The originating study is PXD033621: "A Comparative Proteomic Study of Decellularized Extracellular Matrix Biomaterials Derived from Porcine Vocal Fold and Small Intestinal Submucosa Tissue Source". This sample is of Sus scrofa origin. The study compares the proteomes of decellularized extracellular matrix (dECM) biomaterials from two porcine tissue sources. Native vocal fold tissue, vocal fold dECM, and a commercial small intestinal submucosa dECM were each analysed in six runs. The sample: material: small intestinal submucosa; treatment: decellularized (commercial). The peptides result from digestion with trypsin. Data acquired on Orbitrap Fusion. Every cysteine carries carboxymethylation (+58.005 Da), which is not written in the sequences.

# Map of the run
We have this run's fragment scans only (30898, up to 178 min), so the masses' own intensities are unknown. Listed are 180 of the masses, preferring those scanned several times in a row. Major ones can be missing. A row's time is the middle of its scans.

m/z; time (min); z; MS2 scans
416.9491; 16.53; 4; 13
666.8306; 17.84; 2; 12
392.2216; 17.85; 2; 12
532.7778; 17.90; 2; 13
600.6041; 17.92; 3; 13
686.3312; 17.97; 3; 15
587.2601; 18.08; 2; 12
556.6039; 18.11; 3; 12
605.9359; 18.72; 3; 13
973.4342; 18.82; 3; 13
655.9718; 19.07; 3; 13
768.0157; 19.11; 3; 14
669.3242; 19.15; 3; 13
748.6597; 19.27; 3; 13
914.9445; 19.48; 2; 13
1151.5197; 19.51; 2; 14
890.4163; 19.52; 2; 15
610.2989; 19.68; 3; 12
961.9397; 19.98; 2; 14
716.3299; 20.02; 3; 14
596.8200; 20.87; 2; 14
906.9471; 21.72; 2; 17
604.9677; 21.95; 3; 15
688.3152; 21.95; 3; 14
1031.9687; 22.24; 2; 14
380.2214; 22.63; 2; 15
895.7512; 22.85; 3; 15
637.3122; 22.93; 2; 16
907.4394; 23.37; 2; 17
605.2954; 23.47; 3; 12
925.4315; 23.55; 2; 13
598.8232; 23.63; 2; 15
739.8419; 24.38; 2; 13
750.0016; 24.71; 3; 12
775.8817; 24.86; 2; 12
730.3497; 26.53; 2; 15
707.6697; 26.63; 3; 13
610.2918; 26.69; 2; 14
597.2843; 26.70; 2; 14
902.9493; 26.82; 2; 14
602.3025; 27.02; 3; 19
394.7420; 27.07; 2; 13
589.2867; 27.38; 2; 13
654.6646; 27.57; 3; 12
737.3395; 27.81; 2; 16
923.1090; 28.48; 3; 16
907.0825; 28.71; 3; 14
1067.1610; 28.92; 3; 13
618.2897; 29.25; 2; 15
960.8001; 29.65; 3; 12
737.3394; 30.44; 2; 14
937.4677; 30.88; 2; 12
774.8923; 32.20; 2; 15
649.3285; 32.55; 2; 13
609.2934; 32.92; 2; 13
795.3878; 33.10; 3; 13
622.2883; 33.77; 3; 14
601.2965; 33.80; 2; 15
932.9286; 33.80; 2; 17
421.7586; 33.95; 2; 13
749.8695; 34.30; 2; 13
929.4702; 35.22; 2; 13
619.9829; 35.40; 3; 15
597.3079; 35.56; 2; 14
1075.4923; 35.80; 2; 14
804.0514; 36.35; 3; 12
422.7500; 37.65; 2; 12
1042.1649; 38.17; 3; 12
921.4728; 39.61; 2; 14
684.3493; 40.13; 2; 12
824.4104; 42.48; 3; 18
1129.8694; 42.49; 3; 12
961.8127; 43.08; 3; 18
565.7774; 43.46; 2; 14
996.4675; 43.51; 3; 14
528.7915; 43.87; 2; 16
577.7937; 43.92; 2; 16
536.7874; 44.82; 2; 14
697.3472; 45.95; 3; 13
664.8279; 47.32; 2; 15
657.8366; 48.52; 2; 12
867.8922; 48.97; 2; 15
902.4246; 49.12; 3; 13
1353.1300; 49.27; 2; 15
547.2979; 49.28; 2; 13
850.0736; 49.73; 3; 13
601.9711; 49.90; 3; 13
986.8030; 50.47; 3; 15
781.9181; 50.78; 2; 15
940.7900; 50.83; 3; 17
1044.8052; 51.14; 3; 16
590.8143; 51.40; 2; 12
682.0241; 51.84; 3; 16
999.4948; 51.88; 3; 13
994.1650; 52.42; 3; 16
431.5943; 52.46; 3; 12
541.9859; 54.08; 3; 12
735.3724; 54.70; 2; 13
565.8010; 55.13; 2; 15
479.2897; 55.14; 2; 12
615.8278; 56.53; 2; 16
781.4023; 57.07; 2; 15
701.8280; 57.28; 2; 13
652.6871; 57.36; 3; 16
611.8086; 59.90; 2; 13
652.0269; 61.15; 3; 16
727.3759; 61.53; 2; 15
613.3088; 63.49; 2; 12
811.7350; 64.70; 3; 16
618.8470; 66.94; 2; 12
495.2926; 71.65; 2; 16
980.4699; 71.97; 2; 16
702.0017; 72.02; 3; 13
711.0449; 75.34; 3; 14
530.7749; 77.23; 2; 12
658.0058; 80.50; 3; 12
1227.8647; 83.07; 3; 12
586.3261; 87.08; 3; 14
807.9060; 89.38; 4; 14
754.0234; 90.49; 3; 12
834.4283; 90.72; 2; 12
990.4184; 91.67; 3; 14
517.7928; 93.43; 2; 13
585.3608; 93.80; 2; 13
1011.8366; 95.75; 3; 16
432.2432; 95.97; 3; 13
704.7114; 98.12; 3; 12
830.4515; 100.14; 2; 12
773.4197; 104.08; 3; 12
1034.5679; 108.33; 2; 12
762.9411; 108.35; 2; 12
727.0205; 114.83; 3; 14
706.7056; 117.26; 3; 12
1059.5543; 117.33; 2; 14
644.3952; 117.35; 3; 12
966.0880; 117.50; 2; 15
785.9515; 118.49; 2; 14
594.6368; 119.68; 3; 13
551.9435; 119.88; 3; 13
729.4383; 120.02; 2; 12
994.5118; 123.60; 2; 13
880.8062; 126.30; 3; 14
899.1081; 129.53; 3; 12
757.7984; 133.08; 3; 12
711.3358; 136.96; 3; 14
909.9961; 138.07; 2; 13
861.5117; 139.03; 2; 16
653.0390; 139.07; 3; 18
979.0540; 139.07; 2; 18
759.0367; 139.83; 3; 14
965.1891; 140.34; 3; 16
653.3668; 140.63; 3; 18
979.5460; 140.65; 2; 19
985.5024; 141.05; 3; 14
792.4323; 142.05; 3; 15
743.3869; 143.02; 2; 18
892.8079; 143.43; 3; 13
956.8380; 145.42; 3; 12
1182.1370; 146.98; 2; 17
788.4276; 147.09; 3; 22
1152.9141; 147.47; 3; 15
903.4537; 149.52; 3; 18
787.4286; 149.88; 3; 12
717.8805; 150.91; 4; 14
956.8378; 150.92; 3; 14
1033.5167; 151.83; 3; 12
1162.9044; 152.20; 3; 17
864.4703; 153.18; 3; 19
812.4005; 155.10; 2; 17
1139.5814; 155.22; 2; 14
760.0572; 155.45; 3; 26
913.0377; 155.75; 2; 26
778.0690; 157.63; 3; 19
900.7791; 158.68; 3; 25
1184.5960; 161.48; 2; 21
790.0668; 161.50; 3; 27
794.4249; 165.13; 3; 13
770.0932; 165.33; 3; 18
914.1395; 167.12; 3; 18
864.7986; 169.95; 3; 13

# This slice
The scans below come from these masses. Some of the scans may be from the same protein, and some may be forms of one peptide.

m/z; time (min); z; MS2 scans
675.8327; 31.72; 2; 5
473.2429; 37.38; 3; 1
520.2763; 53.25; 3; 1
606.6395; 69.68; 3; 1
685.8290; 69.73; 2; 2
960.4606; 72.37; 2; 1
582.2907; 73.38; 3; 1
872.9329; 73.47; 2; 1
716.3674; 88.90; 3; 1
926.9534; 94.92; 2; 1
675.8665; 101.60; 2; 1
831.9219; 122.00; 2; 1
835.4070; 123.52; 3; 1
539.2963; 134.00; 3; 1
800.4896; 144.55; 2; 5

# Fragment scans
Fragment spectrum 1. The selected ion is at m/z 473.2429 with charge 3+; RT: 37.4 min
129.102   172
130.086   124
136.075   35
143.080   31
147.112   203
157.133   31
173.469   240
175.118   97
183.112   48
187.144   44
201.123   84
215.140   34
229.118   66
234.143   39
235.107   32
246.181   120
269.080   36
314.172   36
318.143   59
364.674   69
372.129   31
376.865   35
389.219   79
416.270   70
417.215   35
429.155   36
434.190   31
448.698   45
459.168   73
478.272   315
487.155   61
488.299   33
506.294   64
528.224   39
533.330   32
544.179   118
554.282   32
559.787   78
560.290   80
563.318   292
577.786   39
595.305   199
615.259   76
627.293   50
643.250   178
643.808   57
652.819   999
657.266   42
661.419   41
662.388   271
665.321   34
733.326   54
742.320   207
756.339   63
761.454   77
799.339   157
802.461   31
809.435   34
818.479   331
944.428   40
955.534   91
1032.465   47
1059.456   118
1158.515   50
Ions assigned: 129.102 is y1-H2O | 130.086 is y1-NH3 | 136.075 is immonium Y | 147.112 is y1 | 201.123 is a2 | 229.118 is b2 | 246.181 is y2 | 318.143 is internal GPY | 417.215 is internal VGPY | 429.155 is internal AM[+31.9898]HG | 478.272 is y9^2+ | 506.294 is y4 | 559.787 is y10^2+ | 560.290 is y10^2+ isotope | 563.318 is y5 | 595.305 is y11^2+ | 643.808 is y12-H2O^2+ | 652.819 is y12^2+ | 657.266 is b6 | 662.388 is y6 | 756.339 is b7 | 761.454 is y7 | 818.479 is y8 | 955.534 is y9
Putative IDs:
1) IDAM[+31.9898]HGVVGPYVK [0.90]
Protein: Phosphoglucomutase-1 (A0A480K2R3)

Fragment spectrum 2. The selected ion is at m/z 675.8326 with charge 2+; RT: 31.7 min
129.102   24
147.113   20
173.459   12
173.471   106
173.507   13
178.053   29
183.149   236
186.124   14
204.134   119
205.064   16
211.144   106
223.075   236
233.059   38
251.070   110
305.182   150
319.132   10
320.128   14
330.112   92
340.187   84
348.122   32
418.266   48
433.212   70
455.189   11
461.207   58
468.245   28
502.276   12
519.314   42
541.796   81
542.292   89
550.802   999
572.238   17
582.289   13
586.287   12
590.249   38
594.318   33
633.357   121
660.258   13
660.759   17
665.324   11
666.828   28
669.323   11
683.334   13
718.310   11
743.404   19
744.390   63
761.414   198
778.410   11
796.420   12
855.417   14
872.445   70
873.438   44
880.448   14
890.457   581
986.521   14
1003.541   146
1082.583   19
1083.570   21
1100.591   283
Ions assigned: 129.102 is y1-H2O | 147.113 is y1 | 320.128 is a3 | 330.112 is b3-H2O | 348.122 is b3 | 433.212 is a4 | 461.207 is b4 | 502.276 is y9^2+ | 572.238 is b5-H2O | 590.249 is b5 | 666.828 is precursor-H2O^2+ | 743.404 is y7-H2O | 744.390 is y7-NH3 | 761.414 is y7 | 872.445 is y8-H2O | 873.438 is y8-NH3 | 890.457 is y8 | 986.521 is y9-NH3 | 1003.541 is y9
Putative IDs:
1) MSELEATSVQQK [0.90]
Protein: Torsin-1A-interacting protein 1 (TOR1AIP1, A0A8D0S0I0)

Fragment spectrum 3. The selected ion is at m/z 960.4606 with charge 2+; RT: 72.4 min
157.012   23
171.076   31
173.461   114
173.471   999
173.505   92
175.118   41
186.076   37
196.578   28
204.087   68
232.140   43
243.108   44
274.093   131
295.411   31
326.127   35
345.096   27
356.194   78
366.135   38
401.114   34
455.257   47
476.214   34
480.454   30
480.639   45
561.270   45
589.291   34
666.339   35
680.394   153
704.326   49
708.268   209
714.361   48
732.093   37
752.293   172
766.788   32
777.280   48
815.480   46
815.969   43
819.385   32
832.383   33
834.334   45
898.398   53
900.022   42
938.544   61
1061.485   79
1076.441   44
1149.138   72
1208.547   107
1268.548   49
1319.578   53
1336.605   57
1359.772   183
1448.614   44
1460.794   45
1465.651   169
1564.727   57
Ions assigned: 175.118 is y1 | 232.140 is y2 | 243.108 is b3 | 356.194 is b4 | 455.257 is b5 | 476.214 is y4 | 589.291 is y5 | 704.326 is y6 | 832.383 is y7 | 1061.485 is y9 | 1208.547 is y10 | 1319.578 is y11-NH3 | 1336.605 is y11 | 1448.614 is y12-NH3 | 1465.651 is y12 | 1564.727 is y13
Putative IDs:
1) GGQLVEQFTQQDLEDGR [0.99]
Protein: Laminin G domain-containing protein (CSPG4, A0A8D1YA48)

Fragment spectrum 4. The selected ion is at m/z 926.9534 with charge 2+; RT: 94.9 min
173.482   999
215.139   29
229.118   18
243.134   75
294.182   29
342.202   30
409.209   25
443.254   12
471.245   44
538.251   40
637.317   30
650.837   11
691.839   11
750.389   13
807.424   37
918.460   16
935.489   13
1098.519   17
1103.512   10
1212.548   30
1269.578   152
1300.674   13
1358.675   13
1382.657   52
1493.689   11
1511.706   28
Ions assigned: 215.139 is a2 | 243.134 is b2 | 294.182 is y2 | 342.202 is b3 | 409.209 is y3 | 471.245 is b4 | 538.251 is y4 | 637.317 is y5 | 691.839 is y12^2+ | 807.424 is y7 | 918.460 is y8-NH3 | 935.489 is y8 | 1098.519 is y9 | 1103.512 is b10 | 1212.548 is y10 | 1269.578 is y11 | 1382.657 is y12 | 1493.689 is y13-H2O | 1511.706 is y13
Putative IDs:
1) LEVELGNM[+31.9898]QGLVEDFK [0.90]
Protein: Keratin, type II cytoskeletal 8 (A0A480KAI2) (or a close relative)

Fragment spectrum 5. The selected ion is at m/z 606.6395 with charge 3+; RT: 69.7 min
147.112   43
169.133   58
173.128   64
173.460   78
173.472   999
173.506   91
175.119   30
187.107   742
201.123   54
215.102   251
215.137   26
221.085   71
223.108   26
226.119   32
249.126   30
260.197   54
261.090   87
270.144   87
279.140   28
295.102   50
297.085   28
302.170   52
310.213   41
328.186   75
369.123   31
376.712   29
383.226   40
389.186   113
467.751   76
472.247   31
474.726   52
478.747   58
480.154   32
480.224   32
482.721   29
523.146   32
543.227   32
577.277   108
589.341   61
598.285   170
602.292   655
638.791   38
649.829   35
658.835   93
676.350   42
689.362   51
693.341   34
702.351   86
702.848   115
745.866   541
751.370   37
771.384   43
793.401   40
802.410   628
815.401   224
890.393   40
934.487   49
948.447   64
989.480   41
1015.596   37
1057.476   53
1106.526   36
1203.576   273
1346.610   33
Ions assigned: 147.112 is y1 | 173.128 is internal LS-CO | 187.107 is a2 | 201.123 is internal LS | 215.102 is b2 | 260.197 is y2 | 261.090 is internal PM[+31.9898] | 328.186 is b3 | 389.186 is internal PM[+31.9898]K | 472.247 is y8^2+ | 602.292 is y10^2+ | 649.829 is y11-H2O^2+ | 658.835 is y11^2+ | 693.341 is y12-H2O^2+ | 702.351 is y12^2+ | 702.848 is y12^2+ isotope | 745.866 is y13^2+ | 793.401 is y14-H2O^2+ | 802.410 is y14^2+ | 815.401 is y7 | 1106.526 is y9 | 1203.576 is y10
Putative IDs:
1) DVLSSLPM[+31.9898]KPCPEAIK [0.90]
Protein: CD9 antigen (CD9, Q8WMQ3)

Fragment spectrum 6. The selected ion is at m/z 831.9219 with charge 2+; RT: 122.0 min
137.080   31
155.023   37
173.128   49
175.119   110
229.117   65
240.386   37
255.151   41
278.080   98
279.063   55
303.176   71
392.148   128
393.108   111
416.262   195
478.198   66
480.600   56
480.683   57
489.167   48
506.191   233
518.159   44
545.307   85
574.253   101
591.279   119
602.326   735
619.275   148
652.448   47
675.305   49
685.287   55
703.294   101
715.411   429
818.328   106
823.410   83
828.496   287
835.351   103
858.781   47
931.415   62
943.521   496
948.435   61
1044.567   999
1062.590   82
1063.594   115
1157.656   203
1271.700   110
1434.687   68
Ions assigned: 175.119 is y1 | 229.117 is b2 | 278.080 is internal M[+31.9898]N | 279.063 is internal DM[+31.9898] | 303.176 is y2 | 392.148 is b3 | 393.108 is internal DM[+31.9898]N | 416.262 is y3 | 478.198 is a4 | 489.167 is b4-NH3 | 506.191 is b4 | 545.307 is y4 | 591.279 is a5 | 602.326 is y5 | 619.275 is b5 | 703.294 is b6-NH3 | 715.411 is y6 | 818.328 is b7-NH3 | 823.410 is precursor-NH3^2+ | 828.496 is y7 | 835.351 is b7 | 931.415 is b8-NH3 | 943.521 is y8 | 948.435 is b8 | 1044.567 is y9 | 1157.656 is y10 | 1271.700 is y11
Putative IDs:
1) IDM[+31.9898]NLTDLLGELQR [0.90]
Protein: Protein transport protein SEC23 (SEC23A, A0A4X1TF27)

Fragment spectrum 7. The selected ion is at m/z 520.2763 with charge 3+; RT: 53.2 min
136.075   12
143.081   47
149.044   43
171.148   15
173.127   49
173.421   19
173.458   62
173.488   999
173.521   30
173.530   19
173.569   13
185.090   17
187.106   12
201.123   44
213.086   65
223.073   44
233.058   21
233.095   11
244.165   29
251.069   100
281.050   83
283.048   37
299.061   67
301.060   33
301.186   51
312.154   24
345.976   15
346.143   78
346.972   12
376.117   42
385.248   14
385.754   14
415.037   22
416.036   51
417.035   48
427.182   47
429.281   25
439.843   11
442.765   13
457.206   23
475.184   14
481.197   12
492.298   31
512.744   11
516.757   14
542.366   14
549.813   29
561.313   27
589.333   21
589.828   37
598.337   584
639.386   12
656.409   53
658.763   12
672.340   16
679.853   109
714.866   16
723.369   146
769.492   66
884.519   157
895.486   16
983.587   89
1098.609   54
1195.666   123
Ions assigned: no ion series assigned
Putative IDs: unknown

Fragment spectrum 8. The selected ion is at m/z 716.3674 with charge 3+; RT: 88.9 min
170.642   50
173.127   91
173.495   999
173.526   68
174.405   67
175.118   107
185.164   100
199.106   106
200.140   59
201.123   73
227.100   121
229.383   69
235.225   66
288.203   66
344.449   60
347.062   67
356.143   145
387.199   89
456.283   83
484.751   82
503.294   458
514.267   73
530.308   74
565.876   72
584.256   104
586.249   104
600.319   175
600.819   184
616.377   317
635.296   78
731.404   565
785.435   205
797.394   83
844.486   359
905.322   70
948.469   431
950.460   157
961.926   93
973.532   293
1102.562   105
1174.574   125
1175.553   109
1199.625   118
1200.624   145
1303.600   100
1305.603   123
Ions assigned: 173.127 is internal SI-CO | 175.118 is y1 | 199.106 is internal PE-CO | 201.123 is internal SI | 227.100 is internal PE | 288.203 is y2 | 356.143 is internal PEE | 456.283 is b4 | 503.294 is y4 | 514.267 is b9-H2O^2+ | 584.256 is internal PEELD | 600.319 is y10^2+ | 600.819 is y10^2+ isotope | 616.377 is y5 | 731.404 is y6 | 785.435 is b7 | 844.486 is y7 | 948.469 is b8 | 973.532 is y8 | 1102.562 is y9 | 1174.574 is b10 | 1199.625 is y10 | 1200.624 is y10 isotope | 1303.600 is b11
Putative IDs:
1) KLDVSIEM[+31.9898]PEELDISQLR [0.90]
Protein: Ubiquitin carboxyl-terminal hydrolase 5 (USP5, A0A8D0WW96)

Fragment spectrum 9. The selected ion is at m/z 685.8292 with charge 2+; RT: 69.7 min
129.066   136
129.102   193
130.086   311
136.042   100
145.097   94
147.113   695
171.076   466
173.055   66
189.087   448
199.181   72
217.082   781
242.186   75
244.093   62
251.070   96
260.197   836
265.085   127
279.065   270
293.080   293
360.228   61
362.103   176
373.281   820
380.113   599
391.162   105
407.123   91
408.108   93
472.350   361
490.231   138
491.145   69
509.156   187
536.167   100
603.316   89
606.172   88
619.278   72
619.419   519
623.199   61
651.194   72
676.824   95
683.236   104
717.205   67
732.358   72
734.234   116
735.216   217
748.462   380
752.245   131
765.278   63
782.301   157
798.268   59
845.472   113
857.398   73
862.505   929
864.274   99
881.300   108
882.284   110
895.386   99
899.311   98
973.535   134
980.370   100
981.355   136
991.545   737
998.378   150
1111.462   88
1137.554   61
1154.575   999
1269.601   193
Ions assigned: 129.102 is y1-H2O | 130.086 is y1-NH3 | 147.113 is y1 | 189.087 is a2 | 217.082 is b2 | 242.186 is y2-H2O | 244.093 is internal EN | 251.070 is internal DM[+31.9898]-CO | 260.197 is y2 | 265.085 is internal M[+31.9898]E-CO | 279.065 is internal DM[+31.9898] | 293.080 is internal M[+31.9898]E | 360.228 is internal FVI | 362.103 is b3-H2O | 373.281 is y3 | 380.113 is b3 | 391.162 is internal NEF | 407.123 is internal M[+31.9898]EN | 408.108 is internal DM[+31.9898]E | 472.350 is y4 | 490.231 is internal NEFV | 491.145 is b4-H2O | 509.156 is b4 | 536.167 is internal M[+31.9898]ENE | 606.172 is b5-NH3 | 619.419 is y5 | 623.199 is b5 | 676.824 is precursor-H2O^2+ | 734.234 is b6-H2O | 735.216 is b6-NH3 | 748.462 is y6 | 752.245 is b6 | 845.472 is y7-NH3 | 862.505 is y7 | 881.300 is b7-H2O | 882.284 is b7-NH3 | 899.311 is b7 | 973.535 is y8-H2O | 980.370 is b8-H2O | 981.355 is b8-NH3 | 991.545 is y8 | 998.378 is b8 | 1111.462 is b9 | 1137.554 is y9-NH3 | 1154.575 is y9 | 1269.601 is y10
Putative IDs:
1) TDM[+31.9898]ENEFVIIK [0.90]
Protein: Keratin, type II cytoskeletal 8 (A0A480KAI2) (or a close relative)

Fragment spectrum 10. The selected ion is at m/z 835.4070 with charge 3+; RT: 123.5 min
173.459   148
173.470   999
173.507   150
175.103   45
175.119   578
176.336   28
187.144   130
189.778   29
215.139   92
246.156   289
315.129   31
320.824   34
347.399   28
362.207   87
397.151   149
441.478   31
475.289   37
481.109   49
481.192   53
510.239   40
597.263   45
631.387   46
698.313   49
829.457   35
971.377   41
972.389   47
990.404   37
Ions assigned: no ion series assigned
Putative IDs: unknown

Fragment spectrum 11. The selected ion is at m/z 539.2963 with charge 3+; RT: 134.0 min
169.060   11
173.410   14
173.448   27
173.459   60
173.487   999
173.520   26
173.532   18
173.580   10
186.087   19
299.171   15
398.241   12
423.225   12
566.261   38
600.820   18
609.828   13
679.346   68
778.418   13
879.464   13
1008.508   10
Ions assigned: 169.060 is b2-NH3 | 186.087 is b2 | 299.171 is b3 | 398.241 is b4 | 566.261 is y4 | 600.820 is y10-H2O^2+ | 609.828 is y10^2+ | 679.346 is y5 | 778.418 is y6 | 879.464 is y7 | 1008.508 is y8
Putative IDs:
1) GQLVPLETVLDM[+31.9898]LR [0.85]
Protein: Adenylate kinase isoenzyme 1 (AK1, P00571)

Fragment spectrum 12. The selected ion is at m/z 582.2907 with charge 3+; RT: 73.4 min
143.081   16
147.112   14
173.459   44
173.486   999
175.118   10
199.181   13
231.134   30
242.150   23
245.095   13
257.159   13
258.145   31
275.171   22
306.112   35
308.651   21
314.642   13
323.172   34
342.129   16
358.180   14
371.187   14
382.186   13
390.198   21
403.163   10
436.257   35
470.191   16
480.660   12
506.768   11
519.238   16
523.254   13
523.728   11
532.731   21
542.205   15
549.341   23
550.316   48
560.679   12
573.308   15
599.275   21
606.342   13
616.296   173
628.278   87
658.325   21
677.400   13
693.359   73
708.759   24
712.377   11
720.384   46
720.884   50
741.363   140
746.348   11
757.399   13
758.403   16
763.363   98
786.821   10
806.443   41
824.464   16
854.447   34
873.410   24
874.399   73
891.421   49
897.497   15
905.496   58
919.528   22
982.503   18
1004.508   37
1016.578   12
Ions assigned: 143.081 is b2 | 147.112 is y1 | 258.145 is y2-NH3 | 275.171 is y2 | 306.112 is b3 | 308.651 is y5^2+ | 323.172 is internal PPQ | 342.129 is internal PED | 382.186 is y6^2+ | 390.198 is y3 | 403.163 is b4 | 436.257 is internal PPQI | 470.191 is internal PEDQ | 519.238 is y4 | 549.341 is internal PPQII | 599.275 is y5-NH3 | 616.296 is y5 | 628.278 is b6 | 677.400 is internal PPQIIQ | 720.384 is y12^2+ | 720.884 is y12^2+ isotope | 741.363 is b7 | 763.363 is y6 | 854.447 is b8 | 873.410 is y7-H2O | 874.399 is y7-NH3 | 891.421 is y7 | 982.503 is b9 | 1004.508 is y8
Putative IDs:
1) AAM[+31.9898]PPQIIQFPEDQK [0.90]
Protein: Myosin light chain kinase, smooth muscle (A0A8D1CAG3)

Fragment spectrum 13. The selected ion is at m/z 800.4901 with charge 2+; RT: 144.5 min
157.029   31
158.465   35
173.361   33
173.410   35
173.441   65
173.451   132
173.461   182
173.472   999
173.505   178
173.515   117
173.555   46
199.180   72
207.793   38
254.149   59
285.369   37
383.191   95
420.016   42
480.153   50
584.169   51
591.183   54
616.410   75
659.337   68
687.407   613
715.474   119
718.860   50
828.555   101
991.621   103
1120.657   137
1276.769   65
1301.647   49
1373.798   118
Ions assigned: 199.180 is a2 | 254.149 is internal PGV | 383.191 is internal PGVE | 616.410 is y6 | 659.337 is internal PGVEYL | 687.407 is y13^2+ | 715.474 is y7 | 828.555 is y8 | 991.621 is y9 | 1120.657 is y10 | 1276.769 is y12 | 1373.798 is y13
Putative IDs:
1) LLPGVEYLVSVIAVK [0.99]
Protein: Tenascin (TNC, Q29116)

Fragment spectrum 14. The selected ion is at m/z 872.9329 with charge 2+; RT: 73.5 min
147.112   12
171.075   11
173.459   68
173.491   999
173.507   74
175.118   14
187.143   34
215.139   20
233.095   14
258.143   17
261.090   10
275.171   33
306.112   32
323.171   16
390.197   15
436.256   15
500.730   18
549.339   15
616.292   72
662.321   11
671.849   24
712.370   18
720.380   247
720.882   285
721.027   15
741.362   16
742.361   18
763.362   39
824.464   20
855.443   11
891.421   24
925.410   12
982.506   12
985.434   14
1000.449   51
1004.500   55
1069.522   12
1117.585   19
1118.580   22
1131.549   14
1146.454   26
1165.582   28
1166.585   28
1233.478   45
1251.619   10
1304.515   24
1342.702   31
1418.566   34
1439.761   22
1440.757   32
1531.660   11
Same neutral mass as scan 12, in a different charge state and at about the same time. Recurring here: scan 12's y1, y2, y3, y5, y6, y7, y8 and y12^2+.
Ions assigned: 147.112 is y1 | 258.143 is y2-NH3 | 275.171 is y2 | 306.112 is b3 | 323.171 is internal PPQ | 390.197 is y3 | 436.256 is internal PPQI | 549.339 is internal PPQII | 616.292 is y5 | 671.849 is y11^2+ | 720.380 is y12^2+ | 720.882 is y12^2+ isotope | 741.362 is b7 | 763.362 is y6 | 891.421 is y7 | 982.506 is b9 | 1004.500 is y8 | 1117.585 is y9 | 1118.580 is y9 isotope | 1342.702 is y11 | 1439.761 is y12 | 1440.757 is y12 isotope
Putative IDs:
1) AAM[+31.9898]PPQIIQFPEDQK [0.90]
Protein: Myosin light chain kinase, smooth muscle (A0A8D1CAG3)

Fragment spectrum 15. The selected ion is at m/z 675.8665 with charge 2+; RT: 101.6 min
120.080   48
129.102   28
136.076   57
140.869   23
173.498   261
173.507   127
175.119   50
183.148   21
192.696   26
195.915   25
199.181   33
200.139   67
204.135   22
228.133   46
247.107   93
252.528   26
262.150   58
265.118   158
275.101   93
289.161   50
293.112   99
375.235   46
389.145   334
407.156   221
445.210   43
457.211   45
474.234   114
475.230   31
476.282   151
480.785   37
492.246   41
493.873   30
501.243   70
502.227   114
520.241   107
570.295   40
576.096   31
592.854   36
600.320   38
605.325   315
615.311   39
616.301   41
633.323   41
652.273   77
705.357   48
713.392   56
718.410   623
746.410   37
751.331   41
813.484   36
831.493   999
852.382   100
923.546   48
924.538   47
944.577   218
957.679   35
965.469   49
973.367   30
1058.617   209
Ions assigned: 136.076 is immonium Y | 175.119 is y1 | 200.139 is internal NI-CO | 228.133 is internal NI | 262.150 is y2 | 265.118 is a2 | 275.101 is b2-H2O | 293.112 is b2 | 375.235 is y3 | 389.145 is b3-H2O | 407.156 is b3 | 476.282 is y4 | 492.246 is a4 | 502.227 is b4-H2O | 520.241 is b4 | 605.325 is y5 | 615.311 is b5-H2O | 616.301 is b5-NH3 | 633.323 is b5 | 718.410 is y6 | 746.410 is b6 | 813.484 is y7-H2O | 831.493 is y7 | 944.577 is y8 | 1058.617 is y9
Putative IDs:
1) EYNILLETLSR [0.99]
Protein: LDL receptor related protein associated protein 1 (A0A8D0T9E3)

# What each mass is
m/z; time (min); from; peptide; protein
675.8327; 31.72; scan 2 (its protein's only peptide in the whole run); MSELEATSVQQK; TOR1AIP1 (rests on one peptide)
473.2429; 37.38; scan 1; IDAM[+31.9898]HGVVGPYVK; Phosphoglucomutase-1 (A0A480K2R3)
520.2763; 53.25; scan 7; unlabelled; -
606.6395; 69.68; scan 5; DVLSSLPM[+31.9898]KPCPEAIK; CD9
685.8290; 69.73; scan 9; TDM[+31.9898]ENEFVIIK; Keratin, type II cytoskeletal 8 (A0A480KAI2) (or a close relative)
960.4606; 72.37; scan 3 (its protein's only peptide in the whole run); GGQLVEQFTQQDLEDGR; CSPG4 (rests on one peptide)
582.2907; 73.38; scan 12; AAM[+31.9898]PPQIIQFPEDQK; Myosin light chain kinase, smooth muscle (A0A8D1CAG3)
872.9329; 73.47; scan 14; AAM[+31.9898]PPQIIQFPEDQK; Myosin light chain kinase, smooth muscle (A0A8D1CAG3)
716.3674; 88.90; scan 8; KLDVSIEM[+31.9898]PEELDISQLR; USP5
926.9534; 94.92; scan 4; LEVELGNM[+31.9898]QGLVEDFK; Keratin, type II cytoskeletal 8 (A0A480KAI2) (or a close relative)
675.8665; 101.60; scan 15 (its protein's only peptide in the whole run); EYNILLETLSR; LDL receptor related protein associated protein 1 (A0A8D0T9E3) (rests on one peptide)
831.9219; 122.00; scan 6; IDM[+31.9898]NLTDLLGELQR; SEC23A
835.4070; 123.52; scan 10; unlabelled; -
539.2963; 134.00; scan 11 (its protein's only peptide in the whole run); GQLVPLETVLDM[+31.9898]LR; AK1 (rests on one peptide)
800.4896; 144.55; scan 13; LLPGVEYLVSVIAVK; TNC

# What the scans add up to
- Scans 4 and 9: 2 peptides of Keratin, type II cytoskeletal 8 (A0A480KAI2). These scans cover residues 204-219 and 230-240 of its 524 residues.